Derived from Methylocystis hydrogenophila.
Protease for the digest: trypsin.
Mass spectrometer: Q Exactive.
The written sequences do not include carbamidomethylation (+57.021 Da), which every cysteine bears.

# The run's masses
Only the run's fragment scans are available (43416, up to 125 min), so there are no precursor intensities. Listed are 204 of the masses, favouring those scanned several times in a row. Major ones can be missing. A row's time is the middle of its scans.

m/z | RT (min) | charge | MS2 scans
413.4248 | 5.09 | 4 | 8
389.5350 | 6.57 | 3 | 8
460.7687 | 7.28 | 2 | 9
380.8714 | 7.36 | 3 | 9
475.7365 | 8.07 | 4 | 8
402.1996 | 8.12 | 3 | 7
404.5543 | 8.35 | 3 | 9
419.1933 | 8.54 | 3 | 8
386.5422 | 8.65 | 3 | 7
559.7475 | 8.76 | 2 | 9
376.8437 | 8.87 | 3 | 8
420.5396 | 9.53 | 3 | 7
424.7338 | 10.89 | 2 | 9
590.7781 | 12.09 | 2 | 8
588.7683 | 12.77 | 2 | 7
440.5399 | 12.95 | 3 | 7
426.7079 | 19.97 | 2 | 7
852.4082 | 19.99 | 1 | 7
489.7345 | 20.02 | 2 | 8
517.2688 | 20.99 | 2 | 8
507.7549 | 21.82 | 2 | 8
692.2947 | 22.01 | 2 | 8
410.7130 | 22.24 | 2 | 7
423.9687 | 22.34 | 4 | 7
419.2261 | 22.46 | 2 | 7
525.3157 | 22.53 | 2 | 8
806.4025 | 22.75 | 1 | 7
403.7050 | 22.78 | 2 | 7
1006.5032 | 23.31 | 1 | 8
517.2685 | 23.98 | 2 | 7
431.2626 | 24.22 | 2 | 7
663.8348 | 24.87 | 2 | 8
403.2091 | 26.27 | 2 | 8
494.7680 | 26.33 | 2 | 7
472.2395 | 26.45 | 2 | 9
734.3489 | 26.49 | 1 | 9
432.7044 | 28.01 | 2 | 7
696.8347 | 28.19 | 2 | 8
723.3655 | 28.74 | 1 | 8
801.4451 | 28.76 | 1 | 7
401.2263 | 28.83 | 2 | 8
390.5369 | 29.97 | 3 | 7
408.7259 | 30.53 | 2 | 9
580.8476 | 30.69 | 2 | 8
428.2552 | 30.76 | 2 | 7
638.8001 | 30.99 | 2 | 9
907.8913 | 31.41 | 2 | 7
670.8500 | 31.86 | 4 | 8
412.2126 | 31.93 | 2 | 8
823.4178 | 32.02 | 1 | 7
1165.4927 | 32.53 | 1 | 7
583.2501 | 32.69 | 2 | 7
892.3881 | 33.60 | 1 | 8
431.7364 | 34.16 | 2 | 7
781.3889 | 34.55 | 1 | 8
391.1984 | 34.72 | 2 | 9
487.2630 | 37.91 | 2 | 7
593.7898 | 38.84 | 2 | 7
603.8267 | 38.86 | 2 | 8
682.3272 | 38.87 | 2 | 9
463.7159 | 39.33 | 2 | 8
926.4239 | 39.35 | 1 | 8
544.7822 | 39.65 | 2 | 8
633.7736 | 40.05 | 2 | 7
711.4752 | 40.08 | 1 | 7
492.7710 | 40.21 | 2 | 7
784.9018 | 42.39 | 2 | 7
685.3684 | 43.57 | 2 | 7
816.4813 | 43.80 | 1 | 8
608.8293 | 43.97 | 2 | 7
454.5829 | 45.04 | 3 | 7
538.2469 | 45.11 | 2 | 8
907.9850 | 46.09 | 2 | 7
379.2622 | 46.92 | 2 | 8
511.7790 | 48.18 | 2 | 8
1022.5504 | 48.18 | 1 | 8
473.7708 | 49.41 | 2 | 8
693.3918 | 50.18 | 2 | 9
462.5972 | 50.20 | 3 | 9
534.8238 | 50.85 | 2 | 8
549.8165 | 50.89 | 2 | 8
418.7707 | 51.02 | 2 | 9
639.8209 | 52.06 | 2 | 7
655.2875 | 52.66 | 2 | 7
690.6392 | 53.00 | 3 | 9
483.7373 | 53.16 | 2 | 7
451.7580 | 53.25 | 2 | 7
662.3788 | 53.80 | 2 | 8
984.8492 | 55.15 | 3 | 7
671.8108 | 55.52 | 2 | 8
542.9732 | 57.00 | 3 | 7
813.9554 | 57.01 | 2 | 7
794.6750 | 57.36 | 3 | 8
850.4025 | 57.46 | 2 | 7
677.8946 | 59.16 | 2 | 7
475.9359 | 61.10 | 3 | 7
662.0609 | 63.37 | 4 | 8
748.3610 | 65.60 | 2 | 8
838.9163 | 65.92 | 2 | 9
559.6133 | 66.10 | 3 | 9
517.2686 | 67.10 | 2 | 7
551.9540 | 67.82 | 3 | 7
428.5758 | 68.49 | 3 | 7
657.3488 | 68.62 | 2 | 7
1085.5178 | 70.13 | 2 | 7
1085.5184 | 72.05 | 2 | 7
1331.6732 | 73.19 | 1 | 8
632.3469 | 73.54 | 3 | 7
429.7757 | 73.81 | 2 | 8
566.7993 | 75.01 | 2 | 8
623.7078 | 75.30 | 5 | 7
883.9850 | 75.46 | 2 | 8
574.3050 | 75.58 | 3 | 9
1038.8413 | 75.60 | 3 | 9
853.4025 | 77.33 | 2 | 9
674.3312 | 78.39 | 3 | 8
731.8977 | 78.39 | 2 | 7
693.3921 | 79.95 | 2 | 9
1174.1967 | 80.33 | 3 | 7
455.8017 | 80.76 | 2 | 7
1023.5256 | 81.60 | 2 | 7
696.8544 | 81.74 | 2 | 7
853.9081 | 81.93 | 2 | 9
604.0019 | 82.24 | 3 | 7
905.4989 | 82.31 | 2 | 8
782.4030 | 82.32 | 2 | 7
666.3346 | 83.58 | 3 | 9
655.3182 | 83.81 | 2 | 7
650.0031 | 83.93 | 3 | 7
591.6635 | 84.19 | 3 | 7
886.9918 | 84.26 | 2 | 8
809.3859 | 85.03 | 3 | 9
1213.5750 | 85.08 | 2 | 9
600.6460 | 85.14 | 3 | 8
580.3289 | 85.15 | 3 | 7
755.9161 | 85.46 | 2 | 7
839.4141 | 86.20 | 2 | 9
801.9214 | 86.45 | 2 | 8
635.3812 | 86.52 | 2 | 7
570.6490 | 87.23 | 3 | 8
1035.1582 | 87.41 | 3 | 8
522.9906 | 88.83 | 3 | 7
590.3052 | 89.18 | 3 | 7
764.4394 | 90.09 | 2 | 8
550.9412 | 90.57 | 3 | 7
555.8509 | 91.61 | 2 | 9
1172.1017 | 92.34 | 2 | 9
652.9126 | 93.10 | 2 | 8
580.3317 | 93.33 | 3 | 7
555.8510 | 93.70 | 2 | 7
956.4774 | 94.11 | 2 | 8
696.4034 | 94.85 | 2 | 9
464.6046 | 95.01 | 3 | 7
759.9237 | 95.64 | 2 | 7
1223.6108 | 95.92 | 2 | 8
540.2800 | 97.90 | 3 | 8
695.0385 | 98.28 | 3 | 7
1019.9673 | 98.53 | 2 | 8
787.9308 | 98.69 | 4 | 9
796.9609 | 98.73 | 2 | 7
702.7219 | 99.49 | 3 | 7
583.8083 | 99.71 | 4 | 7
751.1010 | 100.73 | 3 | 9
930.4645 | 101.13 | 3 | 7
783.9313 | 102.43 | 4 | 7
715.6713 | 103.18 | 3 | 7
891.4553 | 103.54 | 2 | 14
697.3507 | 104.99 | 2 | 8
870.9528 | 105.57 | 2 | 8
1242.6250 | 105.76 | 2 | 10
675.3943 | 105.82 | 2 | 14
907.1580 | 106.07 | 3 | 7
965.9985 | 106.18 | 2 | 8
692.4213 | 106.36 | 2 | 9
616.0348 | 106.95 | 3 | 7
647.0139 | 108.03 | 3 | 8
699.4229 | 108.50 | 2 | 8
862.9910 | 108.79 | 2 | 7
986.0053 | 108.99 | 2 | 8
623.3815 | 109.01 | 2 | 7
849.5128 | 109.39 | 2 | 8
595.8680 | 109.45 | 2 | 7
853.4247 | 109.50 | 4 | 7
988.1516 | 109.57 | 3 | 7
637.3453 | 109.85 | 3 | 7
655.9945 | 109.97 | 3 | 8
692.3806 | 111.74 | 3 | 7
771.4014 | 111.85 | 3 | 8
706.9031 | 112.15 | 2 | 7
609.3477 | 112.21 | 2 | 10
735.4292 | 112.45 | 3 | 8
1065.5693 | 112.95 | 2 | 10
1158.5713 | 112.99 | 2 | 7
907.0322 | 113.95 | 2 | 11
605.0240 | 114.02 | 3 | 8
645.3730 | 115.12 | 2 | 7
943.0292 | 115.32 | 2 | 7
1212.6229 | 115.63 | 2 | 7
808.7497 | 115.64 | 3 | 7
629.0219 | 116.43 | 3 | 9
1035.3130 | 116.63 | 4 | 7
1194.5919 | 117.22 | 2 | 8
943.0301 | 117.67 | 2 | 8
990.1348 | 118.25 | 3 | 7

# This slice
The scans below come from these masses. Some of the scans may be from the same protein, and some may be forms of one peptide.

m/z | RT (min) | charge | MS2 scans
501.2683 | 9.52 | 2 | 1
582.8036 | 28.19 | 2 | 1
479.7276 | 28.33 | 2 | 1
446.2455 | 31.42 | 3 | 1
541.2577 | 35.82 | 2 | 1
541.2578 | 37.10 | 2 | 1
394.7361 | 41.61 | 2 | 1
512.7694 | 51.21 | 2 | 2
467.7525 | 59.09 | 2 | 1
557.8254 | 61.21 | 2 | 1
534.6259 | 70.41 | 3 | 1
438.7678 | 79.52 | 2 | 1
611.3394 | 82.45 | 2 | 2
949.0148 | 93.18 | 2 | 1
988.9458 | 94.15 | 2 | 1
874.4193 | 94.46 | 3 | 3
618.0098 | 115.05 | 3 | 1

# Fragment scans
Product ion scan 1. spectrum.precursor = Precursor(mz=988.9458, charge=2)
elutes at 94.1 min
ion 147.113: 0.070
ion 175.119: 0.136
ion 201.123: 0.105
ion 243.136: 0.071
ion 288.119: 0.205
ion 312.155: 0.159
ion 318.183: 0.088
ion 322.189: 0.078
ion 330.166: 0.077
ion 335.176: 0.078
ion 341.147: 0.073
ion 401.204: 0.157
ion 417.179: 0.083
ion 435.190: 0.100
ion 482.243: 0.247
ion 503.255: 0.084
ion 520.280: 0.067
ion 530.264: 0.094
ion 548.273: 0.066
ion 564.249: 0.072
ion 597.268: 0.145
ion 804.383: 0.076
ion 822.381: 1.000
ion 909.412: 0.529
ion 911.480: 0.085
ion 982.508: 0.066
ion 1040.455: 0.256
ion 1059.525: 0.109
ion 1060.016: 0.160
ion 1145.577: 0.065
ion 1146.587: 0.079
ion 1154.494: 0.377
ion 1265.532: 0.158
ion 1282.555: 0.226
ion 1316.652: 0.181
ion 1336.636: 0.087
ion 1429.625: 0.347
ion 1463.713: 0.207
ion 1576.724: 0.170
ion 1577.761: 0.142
Peptide call: LSEAFFQNMSPGADFGMK
Chance of being right: 99%
From: DUF1007 family protein (F7D13_04960, A0ABX6EHJ9, Methylocystis rosea)
Marked peaks:
147.113	y1
201.123	b2
288.119	internal SEA
312.155	b3-H2O
330.166	b3
335.176	y3
341.147	internal PGAD
401.204	b4
435.190	internal SEAF
482.243	y4
520.280	a5
530.264	b5-H2O
548.273	b5
597.268	y5
822.381	y8
909.412	y9
1040.455	y10
1154.494	y11
1265.532	y12-NH3
1282.555	y12
1429.625	y13

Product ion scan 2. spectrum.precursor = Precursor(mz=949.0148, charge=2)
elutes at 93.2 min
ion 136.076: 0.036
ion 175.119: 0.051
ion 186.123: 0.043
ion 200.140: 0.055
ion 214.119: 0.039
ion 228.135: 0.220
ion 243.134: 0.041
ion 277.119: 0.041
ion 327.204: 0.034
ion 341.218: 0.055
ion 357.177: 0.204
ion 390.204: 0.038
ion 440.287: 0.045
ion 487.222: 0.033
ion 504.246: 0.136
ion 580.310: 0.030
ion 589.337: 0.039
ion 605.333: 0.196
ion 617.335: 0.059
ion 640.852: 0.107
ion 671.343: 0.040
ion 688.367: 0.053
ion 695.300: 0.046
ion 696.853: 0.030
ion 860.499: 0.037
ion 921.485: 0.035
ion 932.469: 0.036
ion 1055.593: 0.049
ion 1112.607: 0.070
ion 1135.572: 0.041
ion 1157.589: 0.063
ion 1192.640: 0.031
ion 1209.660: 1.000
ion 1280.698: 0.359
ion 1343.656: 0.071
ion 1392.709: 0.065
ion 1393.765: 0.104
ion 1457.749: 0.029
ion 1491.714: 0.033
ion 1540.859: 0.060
Peptide call: NLEFIAPGPEQSALALAR
Chance of being right: 90%
From: histidine kinase (F7D13_12310, A0ABX6EJ70, Methylocystis rosea)
Marked peaks:
175.119	y1
200.140	a2
228.135	b2
243.134	internal LE
277.119	internal EF
357.177	b3
390.204	internal LEF
487.222	b4-NH3
504.246	b4
589.337	a5
605.333	y12++
617.335	b5
640.852	y13++
671.343	b6-NH3
688.367	b6
921.485	b9-H2O
1055.593	y10
1112.607	y11
1192.640	y12-NH3
1209.660	y12
1280.698	y13
1540.859	y15

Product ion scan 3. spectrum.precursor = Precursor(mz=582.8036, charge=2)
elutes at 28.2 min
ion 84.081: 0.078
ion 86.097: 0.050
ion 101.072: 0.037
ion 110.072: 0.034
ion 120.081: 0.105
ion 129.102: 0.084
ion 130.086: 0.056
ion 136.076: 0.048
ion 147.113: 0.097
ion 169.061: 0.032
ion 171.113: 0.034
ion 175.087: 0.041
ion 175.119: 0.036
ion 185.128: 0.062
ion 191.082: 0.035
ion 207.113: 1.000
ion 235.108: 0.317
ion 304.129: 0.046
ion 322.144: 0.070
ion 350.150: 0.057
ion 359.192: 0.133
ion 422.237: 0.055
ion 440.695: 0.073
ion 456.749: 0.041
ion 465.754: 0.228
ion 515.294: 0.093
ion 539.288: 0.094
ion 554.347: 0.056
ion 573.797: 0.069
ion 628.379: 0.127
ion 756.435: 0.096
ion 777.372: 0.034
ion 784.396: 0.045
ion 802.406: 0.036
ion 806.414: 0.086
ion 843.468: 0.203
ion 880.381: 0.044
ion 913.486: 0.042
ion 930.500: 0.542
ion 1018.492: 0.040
Peptide call: SFSSQLRPDK
Chance of being right: 99%
From: YkgJ family cysteine cluster protein (F7D13_14645, A0ABX6EK64, Methylocystis rosea)
Marked peaks:
84.081	imm. K-NH3
86.097	imm. L/I
101.072	imm. Q
120.081	imm. F
129.102	y1-H2O
130.086	y1-NH3
147.113	y1
207.113	a2
235.108	b2
304.129	b3-H2O
359.192	y3
422.237	y7++
456.749	y8-H2O++
465.754	y8++
515.294	y4
539.288	y9++
573.797	precursor-H2O++
628.379	y5
756.435	y6
806.414	b7
843.468	y7
930.500	y8
1018.492	b9

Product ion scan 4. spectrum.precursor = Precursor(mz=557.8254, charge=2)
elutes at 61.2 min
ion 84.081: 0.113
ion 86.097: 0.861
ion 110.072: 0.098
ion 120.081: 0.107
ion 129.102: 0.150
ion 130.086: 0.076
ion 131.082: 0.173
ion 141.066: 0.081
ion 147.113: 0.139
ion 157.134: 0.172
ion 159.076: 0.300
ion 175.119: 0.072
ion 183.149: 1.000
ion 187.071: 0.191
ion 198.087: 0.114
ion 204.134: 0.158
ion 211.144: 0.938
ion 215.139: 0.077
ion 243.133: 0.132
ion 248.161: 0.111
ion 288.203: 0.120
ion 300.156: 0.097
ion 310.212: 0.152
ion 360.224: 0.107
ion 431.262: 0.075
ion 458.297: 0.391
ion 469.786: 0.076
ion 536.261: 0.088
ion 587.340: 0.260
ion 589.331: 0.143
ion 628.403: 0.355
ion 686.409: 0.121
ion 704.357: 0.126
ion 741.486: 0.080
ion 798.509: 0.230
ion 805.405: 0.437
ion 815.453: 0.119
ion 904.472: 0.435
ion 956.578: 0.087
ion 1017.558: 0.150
Peptide call: ASGTGLGLPLTK
Chance of being right: 99%
From: histidine kinase (F7D13_12310, A0ABX6EJ70, Methylocystis rosea)
Marked peaks:
84.081	imm. K-NH3
86.097	imm. L/I
129.102	y1-H2O
130.086	y1-NH3
131.082	a2
141.066	b2-H2O
147.113	y1
159.076	b2
198.087	b3-H2O
248.161	y2
458.297	y4
469.786	y10-H2O++
628.403	y6
741.486	y7
798.509	y8
956.578	y10

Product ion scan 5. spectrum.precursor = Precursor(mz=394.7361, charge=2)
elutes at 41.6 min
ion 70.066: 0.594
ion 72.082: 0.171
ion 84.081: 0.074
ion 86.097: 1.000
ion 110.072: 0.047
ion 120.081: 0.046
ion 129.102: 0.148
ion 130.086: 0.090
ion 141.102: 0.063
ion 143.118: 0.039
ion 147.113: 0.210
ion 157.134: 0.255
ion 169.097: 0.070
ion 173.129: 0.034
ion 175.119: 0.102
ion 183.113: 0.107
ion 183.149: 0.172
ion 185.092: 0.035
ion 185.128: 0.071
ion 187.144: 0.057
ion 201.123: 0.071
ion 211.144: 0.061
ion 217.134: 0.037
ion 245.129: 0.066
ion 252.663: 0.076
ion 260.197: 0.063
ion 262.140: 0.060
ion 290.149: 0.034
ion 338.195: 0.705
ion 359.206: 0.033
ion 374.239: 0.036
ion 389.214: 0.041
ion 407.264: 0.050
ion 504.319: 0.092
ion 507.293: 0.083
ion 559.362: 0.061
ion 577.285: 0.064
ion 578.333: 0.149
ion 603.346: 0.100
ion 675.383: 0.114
Peptide call: LPAAFAAK
Chance of being right: 95%
From: L,D-transpeptidase family protein (F7D13_09025, A0ABX6ELH0, Methylocystis rosea)
Marked peaks:
70.066	imm. P
84.081	imm. K-NH3
86.097	imm. L/I
120.081	imm. F
129.102	y1-H2O
130.086	y1-NH3
141.102	internal PA-CO
147.113	y1
169.097	internal PA
183.149	a2
201.123	y2-NH3
211.144	b2
290.149	internal AAF
338.195	y7++
507.293	y5
578.333	y6
675.383	y7

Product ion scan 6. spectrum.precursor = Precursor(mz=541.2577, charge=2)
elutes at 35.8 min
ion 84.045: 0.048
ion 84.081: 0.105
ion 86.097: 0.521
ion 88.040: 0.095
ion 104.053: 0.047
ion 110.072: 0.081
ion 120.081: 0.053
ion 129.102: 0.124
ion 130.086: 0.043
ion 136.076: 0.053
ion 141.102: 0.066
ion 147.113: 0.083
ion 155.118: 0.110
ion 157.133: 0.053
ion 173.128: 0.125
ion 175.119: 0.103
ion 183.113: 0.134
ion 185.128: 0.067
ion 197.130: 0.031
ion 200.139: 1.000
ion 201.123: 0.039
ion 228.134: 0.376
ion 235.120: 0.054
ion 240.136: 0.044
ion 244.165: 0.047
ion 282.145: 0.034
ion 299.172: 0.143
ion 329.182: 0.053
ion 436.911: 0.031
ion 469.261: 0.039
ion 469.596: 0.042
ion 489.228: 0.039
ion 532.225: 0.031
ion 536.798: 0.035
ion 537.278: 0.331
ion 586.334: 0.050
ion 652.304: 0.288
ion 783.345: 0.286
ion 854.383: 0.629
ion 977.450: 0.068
Peptide call: NIAMDAQYR
Chance of being right: 99%
From: NADH-quinone oxidoreductase subunit I (nuoI, A0A3G8M242, Methylocystis rosea)
Marked peaks:
84.045	imm. Q-NH3
86.097	imm. L/I
88.040	imm. D
104.053	imm. M
136.076	imm. Y
157.133	internal IA-CO
175.119	y1
185.128	internal IA
200.139	a2
228.134	b2
282.145	b3-NH3
299.172	b3
537.278	y4
652.304	y5
783.345	y6
854.383	y7

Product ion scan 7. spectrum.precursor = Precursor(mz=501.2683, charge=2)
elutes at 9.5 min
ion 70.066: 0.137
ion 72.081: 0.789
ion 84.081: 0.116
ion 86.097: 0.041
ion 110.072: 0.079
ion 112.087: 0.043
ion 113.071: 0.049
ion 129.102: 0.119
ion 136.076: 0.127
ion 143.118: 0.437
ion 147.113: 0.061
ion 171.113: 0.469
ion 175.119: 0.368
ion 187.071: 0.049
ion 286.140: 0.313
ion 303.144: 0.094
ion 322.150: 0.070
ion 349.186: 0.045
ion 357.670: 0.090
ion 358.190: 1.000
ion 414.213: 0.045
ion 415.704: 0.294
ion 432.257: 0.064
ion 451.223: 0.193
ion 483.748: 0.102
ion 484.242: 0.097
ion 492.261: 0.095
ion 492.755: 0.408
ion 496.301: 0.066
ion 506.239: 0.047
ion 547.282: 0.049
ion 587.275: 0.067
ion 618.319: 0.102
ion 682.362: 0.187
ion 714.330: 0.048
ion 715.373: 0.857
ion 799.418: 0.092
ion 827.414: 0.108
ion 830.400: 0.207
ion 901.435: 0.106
Peptide call: YRGEHALR
Chance of being right: 98%
From: NADH-quinone oxidoreductase subunit I (nuoI, A0A3G8M242, Methylocystis rosea)
Marked peaks:
86.097	imm. L/I
110.072	imm. H
112.087	imm. R-NH3
136.076	imm. Y
175.119	y1
303.144	b2-NH3
322.150	b5++
357.670	b6++
414.213	b7++
492.261	precursor-H2O++
492.755	precursor-NH3++
496.301	y4
506.239	b4
682.362	y6
714.330	b6
799.418	a7
827.414	b7

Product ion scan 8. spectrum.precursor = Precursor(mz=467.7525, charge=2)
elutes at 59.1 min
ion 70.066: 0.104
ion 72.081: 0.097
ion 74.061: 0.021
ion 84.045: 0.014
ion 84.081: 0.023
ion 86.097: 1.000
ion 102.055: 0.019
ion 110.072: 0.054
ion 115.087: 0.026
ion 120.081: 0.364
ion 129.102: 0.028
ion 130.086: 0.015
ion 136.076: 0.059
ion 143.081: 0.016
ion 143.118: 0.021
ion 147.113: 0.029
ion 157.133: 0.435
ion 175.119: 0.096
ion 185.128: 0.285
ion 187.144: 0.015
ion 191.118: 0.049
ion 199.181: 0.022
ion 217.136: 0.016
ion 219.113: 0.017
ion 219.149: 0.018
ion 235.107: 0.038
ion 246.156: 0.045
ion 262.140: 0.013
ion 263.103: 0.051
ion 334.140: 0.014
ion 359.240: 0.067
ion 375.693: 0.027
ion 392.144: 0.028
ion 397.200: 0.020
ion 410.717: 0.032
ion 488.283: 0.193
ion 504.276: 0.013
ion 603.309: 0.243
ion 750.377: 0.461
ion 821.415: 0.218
Peptide call: LAFDEIAR
Chance of being right: 99%
From: histidine kinase (F7D13_12310, A0ABX6EJ70, Methylocystis rosea)
Marked peaks:
84.045	imm. E-H2O
86.097	imm. L/I
102.055	imm. E
120.081	imm. F
157.133	a2
175.119	y1
185.128	b2
191.118	internal AF-CO
219.113	internal AF
235.107	internal FD-CO
246.156	y2
263.103	internal FD
334.140	internal AFD
359.240	y3
375.693	y6++
392.144	internal FDE
488.283	y4
603.309	y5
750.377	y6
821.415	y7

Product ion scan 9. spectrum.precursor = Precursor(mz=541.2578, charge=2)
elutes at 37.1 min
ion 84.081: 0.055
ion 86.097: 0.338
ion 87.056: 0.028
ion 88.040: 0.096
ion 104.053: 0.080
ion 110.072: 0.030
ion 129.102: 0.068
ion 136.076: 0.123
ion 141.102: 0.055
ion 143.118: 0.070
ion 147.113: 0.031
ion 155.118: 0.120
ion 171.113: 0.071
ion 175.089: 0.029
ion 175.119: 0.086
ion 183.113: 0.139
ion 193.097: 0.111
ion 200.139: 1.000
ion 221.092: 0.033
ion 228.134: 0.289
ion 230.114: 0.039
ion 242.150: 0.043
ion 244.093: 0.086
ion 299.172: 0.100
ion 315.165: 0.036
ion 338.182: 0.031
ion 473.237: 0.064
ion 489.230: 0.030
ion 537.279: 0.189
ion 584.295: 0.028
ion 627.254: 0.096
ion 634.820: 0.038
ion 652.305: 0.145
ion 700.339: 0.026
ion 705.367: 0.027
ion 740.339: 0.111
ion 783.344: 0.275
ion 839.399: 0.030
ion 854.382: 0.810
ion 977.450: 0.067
Same precursor as scan 6. Recurring here: that scan's b2, b3, y1, y4, y5, y6 and y7.
Peptide call: NIAMDAQYR
Chance of being right: 99%
From: NADH-quinone oxidoreductase subunit I (nuoI, A0A3G8M242, Methylocystis rosea)
Marked peaks:
86.097	imm. L/I
87.056	a1
88.040	imm. D
104.053	imm. M
136.076	imm. Y
175.119	y1
200.139	a2
228.134	b2
299.172	b3
338.182	y2
537.279	y4
652.305	y5
783.344	y6
854.382	y7

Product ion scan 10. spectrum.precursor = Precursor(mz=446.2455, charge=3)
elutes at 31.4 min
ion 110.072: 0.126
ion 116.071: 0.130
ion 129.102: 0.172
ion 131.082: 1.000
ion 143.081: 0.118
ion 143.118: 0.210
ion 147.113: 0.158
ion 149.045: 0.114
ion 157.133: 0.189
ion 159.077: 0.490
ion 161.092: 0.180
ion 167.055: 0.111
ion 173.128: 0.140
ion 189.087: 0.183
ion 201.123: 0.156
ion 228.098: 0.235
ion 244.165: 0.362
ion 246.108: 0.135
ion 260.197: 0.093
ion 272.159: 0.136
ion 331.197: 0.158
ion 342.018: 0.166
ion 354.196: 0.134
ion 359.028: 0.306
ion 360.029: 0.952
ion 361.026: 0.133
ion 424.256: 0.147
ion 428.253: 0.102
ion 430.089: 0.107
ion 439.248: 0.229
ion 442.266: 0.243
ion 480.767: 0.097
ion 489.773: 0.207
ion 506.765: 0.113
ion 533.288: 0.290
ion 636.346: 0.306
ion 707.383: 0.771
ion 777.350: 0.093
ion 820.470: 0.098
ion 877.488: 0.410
Peptide call: SAISTGIAGHPTPK
Chance of being right: 99%
From: L,D-transpeptidase family protein (F7D13_09025, A0ABX6ELH0, Methylocystis rosea)
Marked peaks:
110.072	imm. H
129.102	y1-H2O
131.082	a2
147.113	y1
159.077	b2
161.092	internal ST-CO
173.128	internal IS-CO
189.087	internal ST
201.123	internal IS
228.098	internal STG-H2O
244.165	y2
246.108	internal STG
272.159	b3
354.196	y7++
424.256	y4-H2O
439.248	y9++
442.266	y4
480.767	y10-H2O++
489.773	y10++
533.288	y11++
636.346	y6
707.383	y7
820.470	y8
877.488	y9

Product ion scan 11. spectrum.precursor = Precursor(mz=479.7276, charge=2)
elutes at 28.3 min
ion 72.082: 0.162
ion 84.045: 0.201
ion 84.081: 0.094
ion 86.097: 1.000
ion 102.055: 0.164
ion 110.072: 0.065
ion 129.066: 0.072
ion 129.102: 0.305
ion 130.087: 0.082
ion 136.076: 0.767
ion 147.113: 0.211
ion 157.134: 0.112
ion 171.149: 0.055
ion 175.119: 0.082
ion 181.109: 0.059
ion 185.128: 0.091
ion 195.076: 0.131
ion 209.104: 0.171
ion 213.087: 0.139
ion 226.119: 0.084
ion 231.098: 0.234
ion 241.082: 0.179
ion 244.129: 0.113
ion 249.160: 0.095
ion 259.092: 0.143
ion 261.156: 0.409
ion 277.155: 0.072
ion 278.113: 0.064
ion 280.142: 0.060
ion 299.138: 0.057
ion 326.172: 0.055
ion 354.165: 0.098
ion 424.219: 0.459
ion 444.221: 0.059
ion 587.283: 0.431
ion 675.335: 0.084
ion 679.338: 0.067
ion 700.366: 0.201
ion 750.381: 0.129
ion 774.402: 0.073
Peptide call: EELYYNK
Chance of being right: 99%
From: NADH-quinone oxidoreductase subunit I (nuoI, A0A3G8M242, Methylocystis rosea)
Marked peaks:
84.045	imm. E-H2O
84.081	imm. K-NH3
86.097	imm. L/I
102.055	a1
129.102	y1-H2O
130.087	y1-NH3
136.076	imm. Y
147.113	y1
231.098	a2
241.082	b2-H2O
244.129	y2-NH3
249.160	internal LY-CO
259.092	b2
261.156	y2
277.155	internal LY
278.113	internal YN
354.165	b3-H2O
424.219	y3
587.283	y4
700.366	y5

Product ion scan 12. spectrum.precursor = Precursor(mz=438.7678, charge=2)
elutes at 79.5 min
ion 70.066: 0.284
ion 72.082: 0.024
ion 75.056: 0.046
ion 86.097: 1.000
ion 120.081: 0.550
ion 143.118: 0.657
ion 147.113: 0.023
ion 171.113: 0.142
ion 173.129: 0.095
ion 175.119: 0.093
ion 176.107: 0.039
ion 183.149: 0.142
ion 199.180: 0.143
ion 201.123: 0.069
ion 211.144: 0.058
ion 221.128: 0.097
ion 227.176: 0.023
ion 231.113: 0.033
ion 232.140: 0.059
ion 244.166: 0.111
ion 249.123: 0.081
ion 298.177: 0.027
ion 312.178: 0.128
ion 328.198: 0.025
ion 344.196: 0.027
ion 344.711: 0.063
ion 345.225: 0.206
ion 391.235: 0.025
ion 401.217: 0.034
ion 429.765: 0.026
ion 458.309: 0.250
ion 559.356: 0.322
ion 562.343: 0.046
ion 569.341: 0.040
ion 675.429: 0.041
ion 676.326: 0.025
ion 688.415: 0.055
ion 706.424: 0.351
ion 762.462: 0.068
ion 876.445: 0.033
Peptide call: GIFTIIGR
Chance of being right: 99%
From: L,D-transpeptidase family protein (F7D13_09025, A0ABX6ELH0, Methylocystis rosea)
Marked peaks:
86.097	imm. L/I
120.081	imm. F
143.118	a2
171.113	b2
175.119	y1
199.180	internal II-CO
221.128	internal FT-CO
227.176	internal II
231.113	internal FT-H2O
232.140	y2
249.123	internal FT
328.198	y3-NH3
344.711	y6-H2O++
345.225	y3
401.217	b4-H2O
429.765	precursor-H2O++
458.309	y4
559.356	y5
688.415	y6-H2O
706.424	y6

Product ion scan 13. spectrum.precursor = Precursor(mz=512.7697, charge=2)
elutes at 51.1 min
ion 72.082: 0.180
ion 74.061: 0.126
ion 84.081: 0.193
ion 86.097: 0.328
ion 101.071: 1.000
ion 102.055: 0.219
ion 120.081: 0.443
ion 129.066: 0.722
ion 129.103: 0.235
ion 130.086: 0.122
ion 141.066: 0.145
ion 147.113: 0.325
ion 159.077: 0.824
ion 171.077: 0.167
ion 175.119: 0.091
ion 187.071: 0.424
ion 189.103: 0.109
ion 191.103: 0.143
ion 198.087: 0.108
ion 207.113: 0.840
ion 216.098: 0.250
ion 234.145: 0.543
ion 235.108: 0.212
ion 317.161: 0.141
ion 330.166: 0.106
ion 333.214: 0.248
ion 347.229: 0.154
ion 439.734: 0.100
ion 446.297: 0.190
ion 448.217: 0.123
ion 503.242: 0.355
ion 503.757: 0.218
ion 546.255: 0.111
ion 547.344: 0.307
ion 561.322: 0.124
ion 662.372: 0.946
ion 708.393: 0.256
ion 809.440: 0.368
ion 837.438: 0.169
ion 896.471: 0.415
Peptide call: unassigned
Several fragments fit a peptide of similar m/z: DAEFDVTVK/2 at m/z 512.25, with y1 147.113, b2 187.071, y3 347.229, y4 446.297, y5 561.322, y6 708.393, y7 837.438

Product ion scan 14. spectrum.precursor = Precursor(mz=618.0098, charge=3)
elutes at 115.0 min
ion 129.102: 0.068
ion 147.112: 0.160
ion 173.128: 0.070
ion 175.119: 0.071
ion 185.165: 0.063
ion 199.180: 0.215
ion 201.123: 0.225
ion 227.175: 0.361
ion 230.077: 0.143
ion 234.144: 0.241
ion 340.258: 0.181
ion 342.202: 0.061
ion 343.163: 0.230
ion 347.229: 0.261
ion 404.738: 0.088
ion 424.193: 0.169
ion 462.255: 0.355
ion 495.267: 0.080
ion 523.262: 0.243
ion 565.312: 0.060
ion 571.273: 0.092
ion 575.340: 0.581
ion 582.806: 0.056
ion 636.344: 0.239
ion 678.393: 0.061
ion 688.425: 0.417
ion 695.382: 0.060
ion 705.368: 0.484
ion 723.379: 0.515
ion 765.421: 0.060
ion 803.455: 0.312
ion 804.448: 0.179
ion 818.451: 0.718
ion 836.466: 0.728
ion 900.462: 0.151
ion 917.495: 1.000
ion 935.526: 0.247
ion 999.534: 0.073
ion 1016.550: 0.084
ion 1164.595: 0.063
Peptide call: ASGAHVLSLVNDLLDLSK
Chance of being right: 99%
From: histidine kinase (F7D13_12310, A0ABX6EJ70, Methylocystis rosea)
Marked peaks:
129.102	y1-H2O
147.112	y1
173.128	internal LS-CO
199.180	internal LL-CO
201.123	internal LS
227.175	internal LL
230.077	internal ND
234.144	y2
342.202	internal DLL
343.163	internal NDL
347.229	y3
424.193	b5
462.255	y4
495.267	a6
523.262	b6
575.340	y5
582.806	b12++
636.344	b7
688.425	y6
695.382	a8
705.368	b8-H2O
723.379	b8
803.455	y7
818.451	b9-H2O
836.466	b9
900.462	y8-NH3
917.495	y8
935.526	b10
999.534	y9-NH3
1016.550	y9
1164.595	b12

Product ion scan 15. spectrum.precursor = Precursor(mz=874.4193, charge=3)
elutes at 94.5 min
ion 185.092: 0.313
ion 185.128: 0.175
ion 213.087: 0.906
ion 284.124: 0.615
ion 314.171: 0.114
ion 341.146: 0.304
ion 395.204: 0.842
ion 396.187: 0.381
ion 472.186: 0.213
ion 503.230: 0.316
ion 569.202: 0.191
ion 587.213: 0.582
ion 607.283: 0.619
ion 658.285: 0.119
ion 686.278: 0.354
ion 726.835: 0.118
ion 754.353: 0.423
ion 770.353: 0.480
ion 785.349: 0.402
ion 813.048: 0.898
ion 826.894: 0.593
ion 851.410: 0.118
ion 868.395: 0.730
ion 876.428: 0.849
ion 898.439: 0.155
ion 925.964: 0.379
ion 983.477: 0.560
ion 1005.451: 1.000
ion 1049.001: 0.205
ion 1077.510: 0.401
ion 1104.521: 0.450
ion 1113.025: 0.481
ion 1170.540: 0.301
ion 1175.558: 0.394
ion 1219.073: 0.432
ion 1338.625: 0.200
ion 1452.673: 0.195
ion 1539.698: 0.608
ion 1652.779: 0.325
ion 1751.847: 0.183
Peptide call: no reliable match

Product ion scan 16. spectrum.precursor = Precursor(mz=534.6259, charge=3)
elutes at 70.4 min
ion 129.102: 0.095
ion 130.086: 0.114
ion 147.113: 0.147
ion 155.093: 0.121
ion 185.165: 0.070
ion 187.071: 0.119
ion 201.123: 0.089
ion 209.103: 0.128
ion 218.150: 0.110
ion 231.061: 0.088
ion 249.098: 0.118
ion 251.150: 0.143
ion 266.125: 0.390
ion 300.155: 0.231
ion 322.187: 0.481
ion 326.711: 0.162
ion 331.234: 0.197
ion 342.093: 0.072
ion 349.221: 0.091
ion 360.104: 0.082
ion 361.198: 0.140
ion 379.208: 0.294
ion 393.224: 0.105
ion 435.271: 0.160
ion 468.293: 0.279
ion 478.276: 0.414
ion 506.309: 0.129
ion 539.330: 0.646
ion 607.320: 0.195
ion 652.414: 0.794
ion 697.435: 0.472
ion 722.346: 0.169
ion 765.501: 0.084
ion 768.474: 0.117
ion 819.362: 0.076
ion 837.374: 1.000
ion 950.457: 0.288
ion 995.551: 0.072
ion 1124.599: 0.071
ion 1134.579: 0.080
Peptide call: unassigned

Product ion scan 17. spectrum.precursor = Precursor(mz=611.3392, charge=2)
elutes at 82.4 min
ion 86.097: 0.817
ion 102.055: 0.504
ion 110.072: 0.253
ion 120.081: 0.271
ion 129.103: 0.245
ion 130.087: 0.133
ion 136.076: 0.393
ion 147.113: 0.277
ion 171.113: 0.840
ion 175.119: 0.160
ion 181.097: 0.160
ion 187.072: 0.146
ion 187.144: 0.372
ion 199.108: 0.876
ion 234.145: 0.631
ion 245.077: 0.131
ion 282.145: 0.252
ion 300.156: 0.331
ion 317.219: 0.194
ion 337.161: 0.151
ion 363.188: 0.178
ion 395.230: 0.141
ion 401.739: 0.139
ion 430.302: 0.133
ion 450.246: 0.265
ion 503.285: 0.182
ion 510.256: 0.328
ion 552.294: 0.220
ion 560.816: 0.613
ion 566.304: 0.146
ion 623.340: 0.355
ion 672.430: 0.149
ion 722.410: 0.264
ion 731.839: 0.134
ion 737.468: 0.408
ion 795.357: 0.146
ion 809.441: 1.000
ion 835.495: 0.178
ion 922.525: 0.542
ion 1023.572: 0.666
Peptide call: unidentified

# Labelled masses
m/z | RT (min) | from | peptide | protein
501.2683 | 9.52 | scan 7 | YRGEHALR | nuoI
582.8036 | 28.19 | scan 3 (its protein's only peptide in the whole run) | SFSSQLRPDK | YkgJ family cysteine cluster protein (A0ABX6EK64) (rests on one peptide)
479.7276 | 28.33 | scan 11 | EELYYNK | nuoI
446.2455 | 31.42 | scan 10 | SAISTGIAGHPTPK | L,D-transpeptidase family protein (A0ABX6ELH0)
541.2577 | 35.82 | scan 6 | NIAMDAQYR | nuoI
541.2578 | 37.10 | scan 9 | NIAMDAQYR | nuoI
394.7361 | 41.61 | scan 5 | LPAAFAAK | L,D-transpeptidase family protein (A0ABX6ELH0)
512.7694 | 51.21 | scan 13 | not assigned | -
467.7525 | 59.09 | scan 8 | LAFDEIAR | histidine kinase (A0ABX6EJ70)
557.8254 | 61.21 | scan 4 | ASGTGLGLPLTK | histidine kinase (A0ABX6EJ70)
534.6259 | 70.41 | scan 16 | not assigned | -
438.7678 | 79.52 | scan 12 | GIFTIIGR | L,D-transpeptidase family protein (A0ABX6ELH0)
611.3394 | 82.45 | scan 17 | not assigned | -
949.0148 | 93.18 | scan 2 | NLEFIAPGPEQSALALAR | histidine kinase (A0ABX6EJ70)
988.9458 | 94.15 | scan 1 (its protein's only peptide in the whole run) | LSEAFFQNMSPGADFGMK | DUF1007 family protein (A0ABX6EHJ9) (rests on one peptide)
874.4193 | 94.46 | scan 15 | not assigned | -
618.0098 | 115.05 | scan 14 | ASGAHVLSLVNDLLDLSK | histidine kinase (A0ABX6EJ70)

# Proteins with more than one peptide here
- Scans 2, 4, 8 and 14: 4 peptides of histidine kinase (F7D13_12310, A0ABX6EJ70, Methylocystis rosea). These scans cover residues 318-325, 357-374, 566-583 and 703-714 of its 749 residues.
- Scans 5, 10 and 12: 3 peptides of L,D-transpeptidase family protein (F7D13_09025, A0ABX6ELH0, Methylocystis rosea). These scans cover residues 116-137 and 181-188 of its 689 residues.
- Scans 6, 7, 9 and 11: 3 peptides of NADH-quinone oxidoreductase subunit I (nuoI, A0A3G8M242, Methylocystis rosea). These scans cover residues 46-53, 131-137 and 154-162 of its 162 residues.